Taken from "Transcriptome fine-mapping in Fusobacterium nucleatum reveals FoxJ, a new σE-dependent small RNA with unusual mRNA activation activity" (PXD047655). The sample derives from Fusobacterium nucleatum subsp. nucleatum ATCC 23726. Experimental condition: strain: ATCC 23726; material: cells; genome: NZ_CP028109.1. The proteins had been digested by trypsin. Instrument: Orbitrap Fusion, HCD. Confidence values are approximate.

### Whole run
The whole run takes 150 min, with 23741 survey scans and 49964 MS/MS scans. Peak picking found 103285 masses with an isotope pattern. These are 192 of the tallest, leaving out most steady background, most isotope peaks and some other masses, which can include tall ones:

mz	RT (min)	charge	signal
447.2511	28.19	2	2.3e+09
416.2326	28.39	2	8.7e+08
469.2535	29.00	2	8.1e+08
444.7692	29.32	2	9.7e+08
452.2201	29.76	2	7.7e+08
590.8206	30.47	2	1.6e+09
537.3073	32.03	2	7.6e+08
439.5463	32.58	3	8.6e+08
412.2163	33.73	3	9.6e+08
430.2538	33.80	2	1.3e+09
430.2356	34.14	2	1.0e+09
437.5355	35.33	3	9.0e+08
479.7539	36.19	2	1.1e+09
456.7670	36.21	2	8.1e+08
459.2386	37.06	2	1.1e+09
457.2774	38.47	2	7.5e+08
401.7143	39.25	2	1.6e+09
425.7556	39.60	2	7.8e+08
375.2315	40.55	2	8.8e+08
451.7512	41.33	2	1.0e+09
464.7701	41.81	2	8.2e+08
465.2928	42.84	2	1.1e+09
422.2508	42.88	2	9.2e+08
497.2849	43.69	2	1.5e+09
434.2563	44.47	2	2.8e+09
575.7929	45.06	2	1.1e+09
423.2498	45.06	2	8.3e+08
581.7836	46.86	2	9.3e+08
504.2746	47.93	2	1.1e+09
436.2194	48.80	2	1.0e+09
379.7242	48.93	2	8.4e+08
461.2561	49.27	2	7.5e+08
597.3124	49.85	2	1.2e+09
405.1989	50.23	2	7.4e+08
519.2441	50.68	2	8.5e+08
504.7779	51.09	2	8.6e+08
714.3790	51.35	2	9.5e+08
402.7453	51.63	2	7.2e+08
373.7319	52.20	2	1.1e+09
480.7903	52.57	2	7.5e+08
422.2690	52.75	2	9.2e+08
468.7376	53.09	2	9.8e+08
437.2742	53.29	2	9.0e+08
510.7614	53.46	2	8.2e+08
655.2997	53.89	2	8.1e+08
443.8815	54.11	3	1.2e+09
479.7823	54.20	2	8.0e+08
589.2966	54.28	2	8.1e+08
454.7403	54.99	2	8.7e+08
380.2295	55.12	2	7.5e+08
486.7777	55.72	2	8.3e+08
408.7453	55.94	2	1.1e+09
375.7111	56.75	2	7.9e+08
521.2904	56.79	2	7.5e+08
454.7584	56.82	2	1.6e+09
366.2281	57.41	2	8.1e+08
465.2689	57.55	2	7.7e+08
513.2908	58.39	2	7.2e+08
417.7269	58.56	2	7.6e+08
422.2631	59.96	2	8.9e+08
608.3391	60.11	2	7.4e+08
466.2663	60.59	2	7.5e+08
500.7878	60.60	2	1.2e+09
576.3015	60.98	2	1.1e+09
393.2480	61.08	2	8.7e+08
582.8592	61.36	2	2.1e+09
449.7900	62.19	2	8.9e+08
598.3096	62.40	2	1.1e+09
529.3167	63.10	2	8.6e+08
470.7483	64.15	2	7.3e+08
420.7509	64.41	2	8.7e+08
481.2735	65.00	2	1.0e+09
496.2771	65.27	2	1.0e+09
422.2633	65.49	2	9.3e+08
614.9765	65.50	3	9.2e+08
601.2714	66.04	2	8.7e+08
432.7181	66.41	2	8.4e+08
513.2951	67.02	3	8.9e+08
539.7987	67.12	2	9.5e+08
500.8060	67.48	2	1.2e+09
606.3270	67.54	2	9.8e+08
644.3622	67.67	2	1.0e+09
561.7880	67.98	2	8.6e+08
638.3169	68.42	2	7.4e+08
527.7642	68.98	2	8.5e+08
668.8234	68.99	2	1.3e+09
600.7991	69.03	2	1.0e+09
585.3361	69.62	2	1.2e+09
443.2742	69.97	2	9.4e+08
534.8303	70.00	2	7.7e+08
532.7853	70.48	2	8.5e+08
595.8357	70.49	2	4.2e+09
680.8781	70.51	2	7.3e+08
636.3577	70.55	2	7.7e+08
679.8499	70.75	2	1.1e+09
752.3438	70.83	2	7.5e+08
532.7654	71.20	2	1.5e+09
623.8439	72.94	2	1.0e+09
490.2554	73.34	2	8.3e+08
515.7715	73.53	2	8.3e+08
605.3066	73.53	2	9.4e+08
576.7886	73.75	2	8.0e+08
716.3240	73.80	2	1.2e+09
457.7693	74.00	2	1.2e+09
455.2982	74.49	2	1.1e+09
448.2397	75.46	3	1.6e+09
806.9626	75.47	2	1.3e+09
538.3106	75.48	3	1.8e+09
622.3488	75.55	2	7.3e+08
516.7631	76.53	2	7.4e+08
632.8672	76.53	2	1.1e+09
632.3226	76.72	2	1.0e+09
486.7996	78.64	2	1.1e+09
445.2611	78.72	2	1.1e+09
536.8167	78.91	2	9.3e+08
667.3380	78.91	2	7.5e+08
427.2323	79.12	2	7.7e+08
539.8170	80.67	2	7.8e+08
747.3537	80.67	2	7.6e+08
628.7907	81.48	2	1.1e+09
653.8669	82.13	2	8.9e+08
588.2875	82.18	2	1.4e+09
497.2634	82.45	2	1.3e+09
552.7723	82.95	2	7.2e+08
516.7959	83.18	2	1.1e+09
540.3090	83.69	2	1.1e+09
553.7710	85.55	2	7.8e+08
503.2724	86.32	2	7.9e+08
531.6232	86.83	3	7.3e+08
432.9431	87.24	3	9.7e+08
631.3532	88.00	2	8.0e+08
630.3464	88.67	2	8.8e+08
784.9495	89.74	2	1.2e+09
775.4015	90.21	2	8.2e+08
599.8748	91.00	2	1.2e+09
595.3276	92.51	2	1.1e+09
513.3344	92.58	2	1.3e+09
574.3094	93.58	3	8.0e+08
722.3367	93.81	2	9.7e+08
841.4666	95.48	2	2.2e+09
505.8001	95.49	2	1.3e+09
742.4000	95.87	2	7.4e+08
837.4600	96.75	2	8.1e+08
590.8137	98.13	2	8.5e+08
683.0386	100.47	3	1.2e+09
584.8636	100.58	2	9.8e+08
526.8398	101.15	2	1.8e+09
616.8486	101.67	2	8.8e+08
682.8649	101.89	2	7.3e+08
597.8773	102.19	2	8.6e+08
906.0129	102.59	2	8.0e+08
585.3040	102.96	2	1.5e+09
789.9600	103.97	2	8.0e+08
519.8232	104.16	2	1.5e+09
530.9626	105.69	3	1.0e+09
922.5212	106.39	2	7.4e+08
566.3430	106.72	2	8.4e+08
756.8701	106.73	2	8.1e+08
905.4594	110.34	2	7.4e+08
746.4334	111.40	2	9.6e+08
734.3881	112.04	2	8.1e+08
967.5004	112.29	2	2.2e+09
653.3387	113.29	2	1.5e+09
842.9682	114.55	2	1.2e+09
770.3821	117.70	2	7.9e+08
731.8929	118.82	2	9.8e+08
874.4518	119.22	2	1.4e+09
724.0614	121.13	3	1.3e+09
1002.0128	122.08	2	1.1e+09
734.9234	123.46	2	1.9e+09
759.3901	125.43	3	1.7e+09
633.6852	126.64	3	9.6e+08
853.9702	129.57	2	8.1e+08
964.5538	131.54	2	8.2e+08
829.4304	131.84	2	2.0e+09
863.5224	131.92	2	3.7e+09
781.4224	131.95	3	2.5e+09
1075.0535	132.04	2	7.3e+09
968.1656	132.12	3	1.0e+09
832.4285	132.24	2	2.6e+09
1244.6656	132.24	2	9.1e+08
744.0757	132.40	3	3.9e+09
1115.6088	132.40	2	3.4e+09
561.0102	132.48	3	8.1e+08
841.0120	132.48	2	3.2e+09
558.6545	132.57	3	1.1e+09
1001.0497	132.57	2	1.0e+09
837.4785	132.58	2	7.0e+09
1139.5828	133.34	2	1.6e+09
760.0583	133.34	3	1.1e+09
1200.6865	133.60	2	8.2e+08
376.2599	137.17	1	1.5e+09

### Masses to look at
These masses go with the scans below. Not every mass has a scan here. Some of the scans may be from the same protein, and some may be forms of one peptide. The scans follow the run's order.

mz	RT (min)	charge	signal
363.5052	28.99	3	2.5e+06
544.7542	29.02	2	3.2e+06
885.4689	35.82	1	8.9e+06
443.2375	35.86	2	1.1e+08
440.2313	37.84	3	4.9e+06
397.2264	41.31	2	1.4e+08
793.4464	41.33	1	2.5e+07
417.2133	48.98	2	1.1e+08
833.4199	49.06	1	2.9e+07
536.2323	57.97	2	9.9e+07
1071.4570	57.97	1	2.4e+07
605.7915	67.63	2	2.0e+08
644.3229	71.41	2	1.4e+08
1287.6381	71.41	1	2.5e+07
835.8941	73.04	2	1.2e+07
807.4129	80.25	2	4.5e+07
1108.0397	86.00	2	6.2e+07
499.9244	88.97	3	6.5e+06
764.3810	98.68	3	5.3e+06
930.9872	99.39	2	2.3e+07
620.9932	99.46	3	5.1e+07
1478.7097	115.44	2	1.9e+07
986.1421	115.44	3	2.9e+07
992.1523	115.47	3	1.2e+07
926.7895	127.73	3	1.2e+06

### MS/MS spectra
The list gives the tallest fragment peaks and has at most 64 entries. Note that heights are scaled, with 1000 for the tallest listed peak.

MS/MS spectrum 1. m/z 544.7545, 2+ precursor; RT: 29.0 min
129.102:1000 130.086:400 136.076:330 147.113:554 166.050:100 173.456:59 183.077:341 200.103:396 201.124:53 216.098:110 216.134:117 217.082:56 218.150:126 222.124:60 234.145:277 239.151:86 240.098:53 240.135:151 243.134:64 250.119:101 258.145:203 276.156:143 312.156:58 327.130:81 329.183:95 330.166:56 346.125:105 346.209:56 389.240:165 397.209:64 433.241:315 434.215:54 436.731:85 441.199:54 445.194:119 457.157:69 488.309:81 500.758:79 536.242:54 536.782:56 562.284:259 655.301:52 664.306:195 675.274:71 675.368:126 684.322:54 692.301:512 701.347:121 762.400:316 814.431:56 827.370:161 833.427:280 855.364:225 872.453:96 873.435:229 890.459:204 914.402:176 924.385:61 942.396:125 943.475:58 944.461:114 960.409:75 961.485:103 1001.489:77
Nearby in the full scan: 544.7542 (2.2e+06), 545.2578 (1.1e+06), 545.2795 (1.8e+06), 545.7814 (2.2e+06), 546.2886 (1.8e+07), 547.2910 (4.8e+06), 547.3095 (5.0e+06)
Leading candidate: NYREEYSK (prob. 99%)
Assignments: y1-H2O (129.102); y1-NH3 (130.086); Y immonium (136.076); y1 (147.113); y2-H2O (216.134); y2 (234.145); a2 (250.119); y3 (397.209); b3 (434.215); precursor-NH3^2+ (536.242); a5 (664.306); b5-NH3 (675.274); b5 (692.301); a6 (827.370); b6 (855.364); a7 (914.402); b7-H2O (924.385); b7 (942.396)
Likely co-fragmented peptide: AQQSLESQAK/2 at m/z 545.28, with b2 (200.103); y2 (218.150); y3 (346.209); y4 (433.241); y5 (562.284); y6 (675.368); y7 (762.400); y8 (890.459)

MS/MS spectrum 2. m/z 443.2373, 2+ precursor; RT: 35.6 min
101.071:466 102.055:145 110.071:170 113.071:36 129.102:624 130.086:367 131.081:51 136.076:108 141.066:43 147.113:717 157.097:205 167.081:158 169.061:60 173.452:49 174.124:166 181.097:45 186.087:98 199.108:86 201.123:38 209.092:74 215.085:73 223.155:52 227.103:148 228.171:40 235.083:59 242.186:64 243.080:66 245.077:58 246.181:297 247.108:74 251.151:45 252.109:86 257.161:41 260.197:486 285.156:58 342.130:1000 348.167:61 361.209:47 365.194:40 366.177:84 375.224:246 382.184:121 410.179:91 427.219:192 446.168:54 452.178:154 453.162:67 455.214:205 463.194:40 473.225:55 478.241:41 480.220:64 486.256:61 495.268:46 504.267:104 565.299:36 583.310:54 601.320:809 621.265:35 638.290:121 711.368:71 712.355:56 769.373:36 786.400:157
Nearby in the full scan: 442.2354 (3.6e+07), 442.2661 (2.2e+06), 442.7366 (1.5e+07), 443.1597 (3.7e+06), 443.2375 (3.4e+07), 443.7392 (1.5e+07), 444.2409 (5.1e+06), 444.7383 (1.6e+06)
Leading candidate: VGQPEDLK (prob. 99%)
Assignments: Q immonium (101.071); E immonium (102.055); a2 (129.102); y1-NH3 (130.086); y1 (147.113); b2 (157.097); int(GQ) (186.087); int(PE-CO) (199.108); int(PE-H2O) (209.092); int(PE) (227.103); y2-H2O (242.186); int(ED) (245.077); a3 (257.161); y2 (260.197); b3 (285.156); int(PED) (342.130); y6^2+ (365.194); y3 (375.224); int(PEDL) (455.214); y4-H2O (486.256); y4 (504.267); y5-H2O (583.310); y5 (601.320); y6-H2O (711.368); y6-NH3 (712.355); y7-NH3 (769.373); y7 (786.400)

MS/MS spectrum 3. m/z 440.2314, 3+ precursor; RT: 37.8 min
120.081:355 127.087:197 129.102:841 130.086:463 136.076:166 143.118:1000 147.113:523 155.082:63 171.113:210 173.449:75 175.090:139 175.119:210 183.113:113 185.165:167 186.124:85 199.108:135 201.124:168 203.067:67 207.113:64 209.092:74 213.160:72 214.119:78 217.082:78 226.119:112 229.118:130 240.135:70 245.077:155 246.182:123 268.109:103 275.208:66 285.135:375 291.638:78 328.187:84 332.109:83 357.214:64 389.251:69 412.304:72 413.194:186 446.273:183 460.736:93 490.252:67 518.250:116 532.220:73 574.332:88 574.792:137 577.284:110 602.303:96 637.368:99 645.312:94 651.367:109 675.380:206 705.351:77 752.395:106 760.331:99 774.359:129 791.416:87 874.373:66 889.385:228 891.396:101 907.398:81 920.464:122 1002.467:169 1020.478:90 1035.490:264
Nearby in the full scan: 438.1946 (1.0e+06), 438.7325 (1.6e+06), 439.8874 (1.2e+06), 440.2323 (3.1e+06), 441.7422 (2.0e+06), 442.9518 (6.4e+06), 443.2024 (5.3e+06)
Leading candidate: AVIDEMRN(+0.98)NKK (prob. 90%); alternatively AVIDEMRNN(+0.98)KK (prob. 10%)
Assignments (top candidate): y1-H2O (129.102); y1-NH3 (130.086); a2 (143.118); y1 (147.113); b2 (171.113); y2 (275.208); int(VID) (328.187); y3 (389.251); y7^2+ (460.736); y8^2+ (518.250); int(DEMR) (532.220); y9^2+ (574.792); y6 (791.416); y7 (920.464); y8 (1035.490)

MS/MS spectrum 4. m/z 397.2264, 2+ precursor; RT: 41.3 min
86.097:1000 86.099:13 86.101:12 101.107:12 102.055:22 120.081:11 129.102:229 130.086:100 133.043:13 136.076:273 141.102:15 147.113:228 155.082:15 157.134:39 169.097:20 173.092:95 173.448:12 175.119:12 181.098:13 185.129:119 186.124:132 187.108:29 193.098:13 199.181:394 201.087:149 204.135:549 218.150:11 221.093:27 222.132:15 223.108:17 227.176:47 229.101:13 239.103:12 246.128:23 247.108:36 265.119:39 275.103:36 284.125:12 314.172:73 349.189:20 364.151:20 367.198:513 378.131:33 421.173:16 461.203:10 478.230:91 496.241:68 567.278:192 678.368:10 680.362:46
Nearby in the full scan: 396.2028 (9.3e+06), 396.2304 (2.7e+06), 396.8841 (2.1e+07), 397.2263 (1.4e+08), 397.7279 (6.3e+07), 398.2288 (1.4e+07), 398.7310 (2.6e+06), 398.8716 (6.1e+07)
Leading candidate: IIAEYGK (prob. 99%)
Assignments: L/I immonium (86.097); K immonium (101.107); E immonium (102.055); y1-H2O (129.102); y1-NH3 (130.086); Y immonium (136.076); y1 (147.113); int(IA-CO) (157.134); int(AE-CO) (173.092); int(IA) (185.129); y2-H2O (186.124); y2-NH3 (187.108); int(YG-CO) (193.098); a2 (199.181); int(AE) (201.087); y2 (204.135); int(YG) (221.093); b2 (227.176); int(IAE) (314.172); y3-H2O (349.189); int(AEY) (364.151); y3 (367.198); int(AEYG) (421.173); y4-H2O (478.230); y4 (496.241); y5 (567.278); y6 (680.362)

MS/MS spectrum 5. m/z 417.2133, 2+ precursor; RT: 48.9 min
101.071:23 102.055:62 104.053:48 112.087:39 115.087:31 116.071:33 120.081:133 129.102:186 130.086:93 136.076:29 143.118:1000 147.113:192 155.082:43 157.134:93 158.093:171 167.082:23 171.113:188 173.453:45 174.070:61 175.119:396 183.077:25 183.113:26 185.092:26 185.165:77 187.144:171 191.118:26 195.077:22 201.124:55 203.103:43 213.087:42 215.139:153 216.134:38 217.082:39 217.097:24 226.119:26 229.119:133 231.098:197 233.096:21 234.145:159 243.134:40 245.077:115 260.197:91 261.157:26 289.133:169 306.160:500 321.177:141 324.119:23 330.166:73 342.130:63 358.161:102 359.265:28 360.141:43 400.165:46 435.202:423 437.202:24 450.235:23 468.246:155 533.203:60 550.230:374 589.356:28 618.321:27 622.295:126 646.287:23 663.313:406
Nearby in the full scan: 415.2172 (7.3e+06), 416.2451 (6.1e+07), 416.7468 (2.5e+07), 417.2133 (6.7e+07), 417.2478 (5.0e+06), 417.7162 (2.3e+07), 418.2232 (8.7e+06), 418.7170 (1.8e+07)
Compared with scan 3, the neutral mass is about 485.26 Da lighter. The peaks in common include scan 3's b2. Shifted by that mass: scan 3's y6 to 306.160 (y2 here), y7 to 435.202 (y3 here), y8 to 550.230 (y4 here).
Leading candidate: AVIDEMR (prob. 95%)
Assignments: E immonium (102.055); M immonium (104.053); R-NH3 immonium (112.087); a2 (143.118); y1-NH3 (158.093); b2 (171.113); y1 (175.119); int(ID-CO) (201.124); int(DE-CO) (217.082); int(ID) (229.119); int(DE) (245.077); y2-NH3 (289.133); y2 (306.160); int(IDE) (358.161); y3 (435.202); y4-NH3 (533.203); y4 (550.230); y5-NH3 (646.287); y5 (663.313)

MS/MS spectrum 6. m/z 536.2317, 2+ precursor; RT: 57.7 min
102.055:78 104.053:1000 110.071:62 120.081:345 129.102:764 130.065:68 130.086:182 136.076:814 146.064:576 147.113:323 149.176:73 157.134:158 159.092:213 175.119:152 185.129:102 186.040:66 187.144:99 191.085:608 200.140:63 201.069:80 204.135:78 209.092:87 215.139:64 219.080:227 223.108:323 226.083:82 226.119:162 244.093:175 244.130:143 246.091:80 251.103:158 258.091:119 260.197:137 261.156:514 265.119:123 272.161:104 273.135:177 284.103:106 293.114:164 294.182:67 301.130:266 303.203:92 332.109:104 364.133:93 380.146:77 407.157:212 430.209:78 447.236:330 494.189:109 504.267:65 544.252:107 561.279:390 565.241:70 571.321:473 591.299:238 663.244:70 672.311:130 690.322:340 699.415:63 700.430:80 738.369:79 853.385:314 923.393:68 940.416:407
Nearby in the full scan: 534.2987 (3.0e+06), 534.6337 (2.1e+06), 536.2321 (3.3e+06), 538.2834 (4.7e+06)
Leading candidate: MSYENWNK (prob. 99%)
Assignments: E immonium (102.055); M immonium (104.053); y1-H2O (129.102); y1-NH3 (130.086); Y immonium (136.076); y1 (147.113); W immonium (159.092); a2 (191.085); b2-H2O (201.069); b2 (219.080); int(SY-CO) (223.108); int(EN-H2O) (226.083); int(EN) (244.093); y2-NH3 (244.130); int(SY) (251.103); y2 (261.156); int(YE-CO) (265.119); int(NW-CO) (273.135); int(YE) (293.114); int(NW) (301.130); b3-H2O (364.133); int(SYE) (380.146); int(YEN) (407.157); y3-NH3 (430.209); y3 (447.236); int(SYEN) (494.189); y4-NH3 (544.252); y4 (561.279); y5-H2O (672.311); y5 (690.322); y6 (853.385); y7-NH3 (923.393); y7 (940.416)

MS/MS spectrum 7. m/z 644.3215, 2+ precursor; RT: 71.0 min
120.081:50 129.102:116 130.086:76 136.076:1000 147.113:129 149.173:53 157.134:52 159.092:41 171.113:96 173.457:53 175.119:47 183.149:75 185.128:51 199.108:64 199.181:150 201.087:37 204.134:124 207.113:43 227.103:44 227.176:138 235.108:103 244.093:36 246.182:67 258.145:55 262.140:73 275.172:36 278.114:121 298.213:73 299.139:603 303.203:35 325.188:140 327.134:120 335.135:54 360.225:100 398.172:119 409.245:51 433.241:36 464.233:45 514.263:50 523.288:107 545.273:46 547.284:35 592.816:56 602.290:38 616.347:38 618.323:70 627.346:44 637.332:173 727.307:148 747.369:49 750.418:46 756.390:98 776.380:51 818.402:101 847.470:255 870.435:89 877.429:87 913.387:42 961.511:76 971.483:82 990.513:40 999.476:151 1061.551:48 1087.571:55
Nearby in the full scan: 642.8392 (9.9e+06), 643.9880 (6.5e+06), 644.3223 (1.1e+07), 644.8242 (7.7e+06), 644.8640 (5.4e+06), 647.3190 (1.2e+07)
Leading candidate: YYNPINYGVGK (prob. 99%)
Assignments: y1-H2O (129.102); y1-NH3 (130.086); Y immonium (136.076); y1 (147.113); y2 (204.134); int(YN) (278.114); a2 (299.139); y3 (303.203); int(NPI) (325.188); b2 (327.134); int(NYG) (335.135); y4 (360.225); y5 (523.288); int(PINYG) (545.273); y6 (637.332); y7 (750.418); y8 (847.470); y9 (961.511)

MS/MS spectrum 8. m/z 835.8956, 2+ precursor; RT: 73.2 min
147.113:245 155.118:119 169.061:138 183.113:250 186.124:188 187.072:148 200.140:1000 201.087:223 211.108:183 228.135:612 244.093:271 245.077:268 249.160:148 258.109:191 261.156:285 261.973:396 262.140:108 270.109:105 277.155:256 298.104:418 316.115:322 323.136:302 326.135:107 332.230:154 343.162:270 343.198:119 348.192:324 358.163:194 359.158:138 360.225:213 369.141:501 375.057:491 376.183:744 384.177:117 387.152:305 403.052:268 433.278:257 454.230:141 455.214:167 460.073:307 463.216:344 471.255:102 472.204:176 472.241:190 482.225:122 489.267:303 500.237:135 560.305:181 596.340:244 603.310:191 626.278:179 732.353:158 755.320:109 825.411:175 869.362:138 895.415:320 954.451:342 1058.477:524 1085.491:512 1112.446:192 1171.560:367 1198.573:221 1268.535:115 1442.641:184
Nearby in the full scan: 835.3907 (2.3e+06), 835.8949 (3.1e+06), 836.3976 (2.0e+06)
Leading candidate: EGEAIIYYENENVK (prob. 90%)
Assignments: y1 (147.113); b2-H2O (169.061); b2 (187.072); int(GEA) (258.109); b3-H2O (298.104); b3 (316.115); y3-NH3 (343.198); a4 (359.158); y3 (360.225); b4-H2O (369.141); b4 (387.152); y4-H2O (471.255); y4-NH3 (472.241); b5-H2O (482.225); y4 (489.267); b5 (500.237); y5 (603.310); y6 (732.353); y7 (895.415); y8 (1058.477); y9 (1171.560)
Likely co-fragmented peptide: NLDELMENDYTGKK/2 at m/z 835.39, with b2 (228.135); y3 (332.230); b3 (343.162); y4 (433.278); b4 (472.204); y5 (596.340); y7 (825.411); y8 (954.451); y9 (1085.491); y10 (1198.573); y12 (1442.641)

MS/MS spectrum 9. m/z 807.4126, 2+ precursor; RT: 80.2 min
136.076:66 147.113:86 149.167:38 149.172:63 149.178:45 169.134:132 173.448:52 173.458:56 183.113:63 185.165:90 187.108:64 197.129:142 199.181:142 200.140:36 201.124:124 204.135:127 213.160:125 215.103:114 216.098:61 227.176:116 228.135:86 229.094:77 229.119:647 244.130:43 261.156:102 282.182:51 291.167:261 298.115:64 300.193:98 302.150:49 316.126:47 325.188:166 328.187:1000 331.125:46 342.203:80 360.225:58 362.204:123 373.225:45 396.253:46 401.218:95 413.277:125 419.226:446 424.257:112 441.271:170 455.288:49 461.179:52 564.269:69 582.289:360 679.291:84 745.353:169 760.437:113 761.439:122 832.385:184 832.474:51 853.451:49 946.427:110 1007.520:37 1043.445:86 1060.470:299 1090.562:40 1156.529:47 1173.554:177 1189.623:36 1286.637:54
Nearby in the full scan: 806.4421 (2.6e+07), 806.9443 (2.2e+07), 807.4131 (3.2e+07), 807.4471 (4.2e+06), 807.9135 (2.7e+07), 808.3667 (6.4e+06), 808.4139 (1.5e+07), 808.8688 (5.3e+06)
Leading candidate: IDVLINNSYYGASGK (prob. 99%)
Assignments: Y immonium (136.076); y1 (147.113); int(VL-CO) (185.165); y2-NH3 (187.108); int(LI-CO) (199.181); int(IN-CO) (200.140); a2 (201.124); y2 (204.135); int(VL) (213.160); int(DV) (215.103); int(GAS) (216.098); int(LI) (227.176); int(IN) (228.135); int(NN) (229.094); b2 (229.119); y3 (291.167); int(NNS-H2O) (298.115); a3 (300.193); int(NNS) (316.126); b3 (328.187); y4 (362.204); y5-H2O (401.218); a4 (413.277); y5 (419.226); b4 (441.271); y6 (582.289); y7 (745.353); y8 (832.385); y9 (946.427); y10-NH3 (1043.445); y10 (1060.470); y11-NH3 (1156.529); y11 (1173.554); y12 (1286.637)

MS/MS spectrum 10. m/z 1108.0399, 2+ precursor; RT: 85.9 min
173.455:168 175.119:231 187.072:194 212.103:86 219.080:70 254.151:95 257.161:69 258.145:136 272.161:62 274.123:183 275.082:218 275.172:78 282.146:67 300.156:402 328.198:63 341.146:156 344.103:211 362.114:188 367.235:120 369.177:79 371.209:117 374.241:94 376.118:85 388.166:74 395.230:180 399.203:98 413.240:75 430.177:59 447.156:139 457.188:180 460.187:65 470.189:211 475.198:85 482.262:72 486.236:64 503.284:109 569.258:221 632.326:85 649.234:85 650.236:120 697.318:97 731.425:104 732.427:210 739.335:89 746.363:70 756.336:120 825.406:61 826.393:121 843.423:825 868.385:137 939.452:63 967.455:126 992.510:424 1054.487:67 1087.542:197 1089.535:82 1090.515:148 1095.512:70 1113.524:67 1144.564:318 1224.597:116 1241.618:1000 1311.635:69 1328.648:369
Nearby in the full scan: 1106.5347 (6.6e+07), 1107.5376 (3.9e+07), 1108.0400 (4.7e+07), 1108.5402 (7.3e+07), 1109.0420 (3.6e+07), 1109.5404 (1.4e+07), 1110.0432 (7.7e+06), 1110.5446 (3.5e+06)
Leading candidate: EGIIC(+57.02)NSISPGPFPNEEVQK (prob. 99%)
Assignments: b2 (187.072); int(PN) (212.103); y2-H2O (257.161); y2-NH3 (258.145); a3 (272.161); int(IC(+57.02)) (274.123); int(C(+57.02)N) (275.082); y2 (275.172); b3-H2O (282.146); b3 (300.156); int(PNE) (341.146); int(C(+57.02)NS-H2O) (344.103); int(C(+57.02)NS) (362.114); y3 (374.241); int(IC(+57.02)N) (388.166); b4-H2O (395.230); int(PGPF) (399.203); b4 (413.240); int(PNEE) (470.189); int(IC(+57.02)NS) (475.198); y4 (503.284); int(PNEEV) (569.258); y5 (632.326); int(PNEEVQ) (697.318); y6 (746.363); b7-H2O (756.336); y7-H2O (825.406); y7-NH3 (826.393); y7 (843.423); b10-NH3 (1054.487); y9 (1087.542); y10 (1144.564); y11-NH3 (1224.597); y11 (1241.618); y12-NH3 (1311.635); y12 (1328.648)

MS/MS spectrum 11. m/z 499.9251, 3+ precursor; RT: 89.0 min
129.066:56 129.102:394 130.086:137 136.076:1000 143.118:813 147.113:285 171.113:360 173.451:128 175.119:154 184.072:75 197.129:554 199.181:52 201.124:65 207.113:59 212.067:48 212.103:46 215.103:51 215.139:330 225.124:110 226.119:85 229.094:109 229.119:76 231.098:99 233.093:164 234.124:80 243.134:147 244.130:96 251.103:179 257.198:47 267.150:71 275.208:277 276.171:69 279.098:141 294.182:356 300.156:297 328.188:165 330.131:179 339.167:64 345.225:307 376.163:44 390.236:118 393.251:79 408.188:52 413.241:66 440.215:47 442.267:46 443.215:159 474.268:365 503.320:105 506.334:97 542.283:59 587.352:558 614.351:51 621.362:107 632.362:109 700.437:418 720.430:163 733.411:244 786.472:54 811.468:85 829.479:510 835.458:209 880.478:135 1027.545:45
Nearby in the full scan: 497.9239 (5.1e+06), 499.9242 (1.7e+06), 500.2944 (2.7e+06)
Leading candidate: ELNNFFTEIDKK (prob. 99%)
Assignments: y1-H2O (129.102); y1-NH3 (130.086); y1 (147.113); a2 (215.139); b2-H2O (225.124); b2 (243.134); y2-H2O (257.198); y2 (275.208); b3-H2O (339.167); y3 (390.236); y4 (503.320); y5-H2O (614.351); y5 (632.362); y6 (733.411); y7 (880.478); y8 (1027.545)
Likely co-fragmented peptide: YDVDLVFK/2 at m/z 499.76, with b2 (279.098); y2 (294.182); y3 (393.251); y4 (506.334); y5 (621.362); y6 (720.430); y7 (835.458)

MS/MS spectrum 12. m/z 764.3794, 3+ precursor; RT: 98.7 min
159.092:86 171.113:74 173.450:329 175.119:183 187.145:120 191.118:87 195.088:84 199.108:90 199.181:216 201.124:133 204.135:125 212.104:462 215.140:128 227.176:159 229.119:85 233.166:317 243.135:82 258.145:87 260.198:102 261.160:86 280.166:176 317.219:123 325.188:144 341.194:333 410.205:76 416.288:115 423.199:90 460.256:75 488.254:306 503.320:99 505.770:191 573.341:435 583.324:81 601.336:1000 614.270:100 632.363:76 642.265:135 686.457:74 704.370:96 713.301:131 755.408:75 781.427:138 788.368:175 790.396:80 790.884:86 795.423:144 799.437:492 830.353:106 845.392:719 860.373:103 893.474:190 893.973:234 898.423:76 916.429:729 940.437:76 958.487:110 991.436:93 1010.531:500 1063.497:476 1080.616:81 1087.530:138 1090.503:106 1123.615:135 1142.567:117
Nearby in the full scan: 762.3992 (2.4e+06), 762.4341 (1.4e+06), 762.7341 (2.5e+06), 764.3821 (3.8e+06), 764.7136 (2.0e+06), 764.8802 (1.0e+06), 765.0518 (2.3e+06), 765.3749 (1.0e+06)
Leading candidate: FIN(+0.98)GKEDGEVIEYYESGVIK via the M+1 peak (prob. 90%)
Assignments: a2 (233.166); y2 (260.198); b2 (261.160); y4 (416.288); y5 (503.320); y6 (632.363); y7 (795.423); y8 (958.487); b9 (991.436); b19-H2O^2+ (1063.497); y9 (1087.530); b10 (1090.503)

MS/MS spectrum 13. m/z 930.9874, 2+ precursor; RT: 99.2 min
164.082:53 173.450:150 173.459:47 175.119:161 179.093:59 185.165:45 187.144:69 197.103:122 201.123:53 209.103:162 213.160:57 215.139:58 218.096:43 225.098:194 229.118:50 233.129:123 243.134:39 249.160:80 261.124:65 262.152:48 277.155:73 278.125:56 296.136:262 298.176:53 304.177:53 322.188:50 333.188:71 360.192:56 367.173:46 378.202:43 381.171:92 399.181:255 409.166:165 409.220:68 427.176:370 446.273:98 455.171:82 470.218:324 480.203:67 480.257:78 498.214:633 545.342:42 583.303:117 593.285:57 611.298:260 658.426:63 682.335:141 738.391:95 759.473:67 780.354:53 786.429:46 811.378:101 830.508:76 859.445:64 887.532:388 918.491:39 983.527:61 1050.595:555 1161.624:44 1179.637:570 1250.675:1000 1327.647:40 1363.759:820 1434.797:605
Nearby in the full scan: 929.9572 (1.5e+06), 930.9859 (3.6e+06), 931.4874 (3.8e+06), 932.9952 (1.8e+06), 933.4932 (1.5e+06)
Leading candidate: AMSHALAEYGATLVLASR (prob. 99%)
Assignments: y1 (175.119); int(LV-CO) (185.165); int(TL-CO) (187.144); int(SH-CO) (197.103); int(HA) (209.103); int(LV) (213.160); int(TL) (215.139); int(SH) (225.098); y2 (262.152); int(SHA-H2O) (278.125); int(SHA) (296.136); int(HAL) (322.188); y3 (333.188); a4 (399.181); b4-H2O (409.166); int(SHAL) (409.220); b4 (427.176); y4 (446.273); a5 (470.218); b5-H2O (480.203); b5 (498.214); y5 (545.342); a6 (583.303); b6-H2O (593.285); b6 (611.298); y6 (658.426); b7 (682.335); y7 (759.473); y15^2+ (786.429); b8 (811.378); y8 (830.508); y9 (887.532); y10 (1050.595); y11-H2O (1161.624); y11 (1179.637); y12 (1250.675); y13 (1363.759); y14 (1434.797)

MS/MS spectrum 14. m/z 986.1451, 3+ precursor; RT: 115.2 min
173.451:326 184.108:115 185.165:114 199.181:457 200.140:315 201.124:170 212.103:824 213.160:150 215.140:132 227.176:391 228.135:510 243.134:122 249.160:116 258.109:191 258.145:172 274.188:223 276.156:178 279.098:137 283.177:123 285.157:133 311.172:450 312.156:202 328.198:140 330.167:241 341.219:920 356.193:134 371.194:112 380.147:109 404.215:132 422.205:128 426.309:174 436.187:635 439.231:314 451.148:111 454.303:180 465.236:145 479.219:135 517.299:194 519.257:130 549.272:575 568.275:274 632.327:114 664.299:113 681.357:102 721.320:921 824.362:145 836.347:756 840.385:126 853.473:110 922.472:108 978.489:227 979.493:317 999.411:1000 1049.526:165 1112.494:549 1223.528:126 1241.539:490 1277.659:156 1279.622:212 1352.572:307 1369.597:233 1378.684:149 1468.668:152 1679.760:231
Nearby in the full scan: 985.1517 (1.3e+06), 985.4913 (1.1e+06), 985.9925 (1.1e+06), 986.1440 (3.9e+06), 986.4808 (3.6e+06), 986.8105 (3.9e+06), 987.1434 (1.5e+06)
Leading candidate: IINISSMYGINAPNVQELYDGDLC(+57.02)EK (prob. 99%)
Assignments: int(PN-CO) (184.108); a2 (199.181); int(IN-CO) (200.140); int(IS) (201.124); int(PN) (212.103); int(EL-CO) (215.140); b2 (227.176); int(IN) (228.135); int(EL) (243.134); int(QE) (258.109); y2-H2O (258.145); y2 (276.156); int(YD) (279.098); int(GIN) (285.157); int(PNV) (311.172); b3 (341.219); int(GINA) (356.193); int(QEL) (371.194); a4 (426.309); y3 (436.187); int(PNVQ) (439.231); int(YDGD) (451.148); b4 (454.303); y4 (549.272); int(PNVQE) (568.275); y5 (664.299); int(PNVQEL) (681.357); y6 (721.320); y7 (836.347); y14^2+ (840.385); b8 (922.472); b9 (979.493); y8 (999.411); y9 (1112.494); y10-H2O (1223.528); y10 (1241.539); b12 (1277.659); y11-NH3 (1352.572); y11 (1369.597); y12 (1468.668); y14 (1679.760)

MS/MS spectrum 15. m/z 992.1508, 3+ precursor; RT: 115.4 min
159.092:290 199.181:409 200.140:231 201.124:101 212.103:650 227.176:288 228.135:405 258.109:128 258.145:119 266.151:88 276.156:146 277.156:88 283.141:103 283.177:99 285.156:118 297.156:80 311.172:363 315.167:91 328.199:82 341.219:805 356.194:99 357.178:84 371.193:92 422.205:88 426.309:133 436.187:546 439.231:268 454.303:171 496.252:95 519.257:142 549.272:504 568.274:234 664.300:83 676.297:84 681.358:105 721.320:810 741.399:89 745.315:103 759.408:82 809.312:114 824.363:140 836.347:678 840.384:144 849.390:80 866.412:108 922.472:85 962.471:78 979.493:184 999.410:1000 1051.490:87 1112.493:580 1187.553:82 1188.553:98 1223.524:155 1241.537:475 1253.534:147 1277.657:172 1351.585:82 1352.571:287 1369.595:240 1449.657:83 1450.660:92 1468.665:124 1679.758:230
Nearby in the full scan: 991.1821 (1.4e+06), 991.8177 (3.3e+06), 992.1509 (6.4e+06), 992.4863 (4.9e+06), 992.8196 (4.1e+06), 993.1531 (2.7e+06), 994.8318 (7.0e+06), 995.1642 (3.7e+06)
Leading candidate: IINISSM(+15.99)YGINAPNVQELYDGDLC(+57.02)EK via the M+2 peak (prob. 45%); alternatively IINISSMYGINAP(+15.99)NVQELYDGDLC(+57.02)EK via the M+2 peak (prob. 40%); alternatively other (prob. 15%)
Assignments (top candidate): a2 (199.181); int(IN-CO) (200.140); int(IS) (201.124); int(PN) (212.103); b2 (227.176); int(IN) (228.135); int(QE) (258.109); y2-H2O (258.145); y2 (276.156); int(LY) (277.156); int(NAP) (283.141); int(GIN) (285.156); int(NIS-H2O) (297.156); int(PNV) (311.172); int(NIS) (315.167); b3 (341.219); int(GINA) (356.194); int(VQE) (357.178); int(QEL) (371.193); a4 (426.309); y3 (436.187); int(PNVQ) (439.231); b4 (454.303); y4 (549.272); int(PNVQE) (568.274); y5 (664.300); y11-H2O^2+ (676.297); int(PNVQEL) (681.358); y6 (721.320); y7 (836.347); y14^2+ (840.384); y8 (999.410); y9 (1112.493); y10-H2O (1223.524); y10 (1241.537); y11-H2O (1351.585); y11-NH3 (1352.571); y11 (1369.595); y12-H2O (1450.660); y12 (1468.665); y14 (1679.758)

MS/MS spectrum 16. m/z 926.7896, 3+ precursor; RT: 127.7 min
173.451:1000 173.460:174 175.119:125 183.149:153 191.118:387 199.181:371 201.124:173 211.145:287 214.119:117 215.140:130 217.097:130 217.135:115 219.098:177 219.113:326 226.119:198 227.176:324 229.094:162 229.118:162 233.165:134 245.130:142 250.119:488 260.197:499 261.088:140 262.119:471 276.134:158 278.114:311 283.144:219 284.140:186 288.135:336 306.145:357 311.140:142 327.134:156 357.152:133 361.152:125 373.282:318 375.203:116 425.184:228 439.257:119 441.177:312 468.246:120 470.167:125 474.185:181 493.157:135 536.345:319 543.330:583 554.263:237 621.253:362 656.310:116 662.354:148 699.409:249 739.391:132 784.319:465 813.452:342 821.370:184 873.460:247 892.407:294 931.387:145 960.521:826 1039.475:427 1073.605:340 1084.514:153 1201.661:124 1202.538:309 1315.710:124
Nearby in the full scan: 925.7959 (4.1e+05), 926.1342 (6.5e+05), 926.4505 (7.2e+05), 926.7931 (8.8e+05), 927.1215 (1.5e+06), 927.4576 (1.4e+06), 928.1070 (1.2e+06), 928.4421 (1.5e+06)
Leading candidate: AFSIKDDDFYFNNQLFNYYLLK (prob. 99%)
Assignments: a2 (191.118); b2 (219.113); y2 (260.197); b3-H2O (288.135); b3 (306.145); int(NNQ) (357.152); y3 (373.282); int(LFN) (375.203); int(YFN) (425.184); int(NYY) (441.177); int(KDDD) (474.185); int(DDDF) (493.157); y4 (536.345); int(NYYL) (554.263); b6 (662.354); y5 (699.409); y6 (813.452); b8 (892.407); y7 (960.521); b9 (1039.475); y8 (1073.605); y9 (1201.661); b10 (1202.538); y10 (1315.710)

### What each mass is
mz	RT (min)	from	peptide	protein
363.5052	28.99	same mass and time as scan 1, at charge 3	NYREEYSK	MORN repeat protein (D5RAX8)
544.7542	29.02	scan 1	NYREEYSK	MORN repeat protein (D5RAX8)
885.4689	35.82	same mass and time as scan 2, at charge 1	VGQPEDLK	Oxidoreductase, short chain dehydrogenase/reductase family protein (D5RFG1)
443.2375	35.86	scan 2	VGQPEDLK	Oxidoreductase, short chain dehydrogenase/reductase family protein (D5RFG1)
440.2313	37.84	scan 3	AVIDEMRN(+0.98)NKK (site uncertain)	Oxidoreductase, short chain dehydrogenase/reductase family protein (D5RFG1)
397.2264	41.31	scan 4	IIAEYGK	Oxidoreductase, short chain dehydrogenase/reductase family protein (D5RFG1)
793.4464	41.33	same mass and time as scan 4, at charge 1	IIAEYGK	Oxidoreductase, short chain dehydrogenase/reductase family protein (D5RFG1)
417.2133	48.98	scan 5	AVIDEMR	Oxidoreductase, short chain dehydrogenase/reductase family protein (D5RFG1)
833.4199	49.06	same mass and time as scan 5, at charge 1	AVIDEMR	Oxidoreductase, short chain dehydrogenase/reductase family protein (D5RFG1)
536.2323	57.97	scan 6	MSYENWNK	Oxidoreductase, short chain dehydrogenase/reductase family protein (D5RFG1)
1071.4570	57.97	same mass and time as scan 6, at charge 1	MSYENWNK	Oxidoreductase, short chain dehydrogenase/reductase family protein (D5RFG1)
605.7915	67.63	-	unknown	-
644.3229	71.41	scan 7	YYNPINYGVGK	Oxidoreductase, short chain dehydrogenase/reductase family protein (D5RFG1)
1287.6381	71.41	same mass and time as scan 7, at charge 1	YYNPINYGVGK	Oxidoreductase, short chain dehydrogenase/reductase family protein (D5RFG1)
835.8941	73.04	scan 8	EGEAIIYYENENVK	MORN repeat protein (D5RAX8)
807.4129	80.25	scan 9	IDVLINNSYYGASGK	Oxidoreductase, short chain dehydrogenase/reductase family protein (D5RFG1)
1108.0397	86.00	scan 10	EGIIC(+57.02)NSISPGPFPNEEVQK	Oxidoreductase, short chain dehydrogenase/reductase family protein (D5RFG1)
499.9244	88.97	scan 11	ELNNFFTEIDKK	MORN repeat protein (D5RAX8)
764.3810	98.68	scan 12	FIN(+0.98)GKEDGEVIEYYESGVIK via the M+1 peak	MORN repeat protein (D5RAX8)
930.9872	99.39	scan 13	AMSHALAEYGATLVLASR	Oxidoreductase, short chain dehydrogenase/reductase family protein (D5RFG1)
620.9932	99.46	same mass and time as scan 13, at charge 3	AMSHALAEYGATLVLASR	Oxidoreductase, short chain dehydrogenase/reductase family protein (D5RFG1)
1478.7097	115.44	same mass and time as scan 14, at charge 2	IINISSMYGINAPNVQELYDGDLC(+57.02)EK	Oxidoreductase, short chain dehydrogenase/reductase family protein (D5RFG1)
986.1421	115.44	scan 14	IINISSMYGINAPNVQELYDGDLC(+57.02)EK	Oxidoreductase, short chain dehydrogenase/reductase family protein (D5RFG1)
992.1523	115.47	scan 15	IINISSM(+15.99)YGINAPNVQELYDGDLC(+57.02)EK via the M+2 peak (site uncertain)	Oxidoreductase, short chain dehydrogenase/reductase family protein (D5RFG1)
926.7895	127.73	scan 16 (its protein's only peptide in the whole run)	AFSIKDDDFYFNNQLFNYYLLK	Purine nucleoside phosphorylase (D5RB65) (rests on one peptide)

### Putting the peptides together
- Scans 1, 8, 11 and 12: 4 peptides of MORN repeat protein (HMPREF0397_0363, D5RAX8). These scans cover residues 28-39, 47-54, 450-463 and 492-511 of its 546 residues.
- Scans 2, 3, 4, 5, 6, 7, 9, 10, 13, 14 and 15: 10 peptides of Oxidoreductase, short chain dehydrogenase/reductase family protein (HMPREF0397_1946, D5RFG1). These scans cover residues 29-46, 86-107, 111-118, 133-143, 146-182, 199-218 and 235-242 of its 270 residues.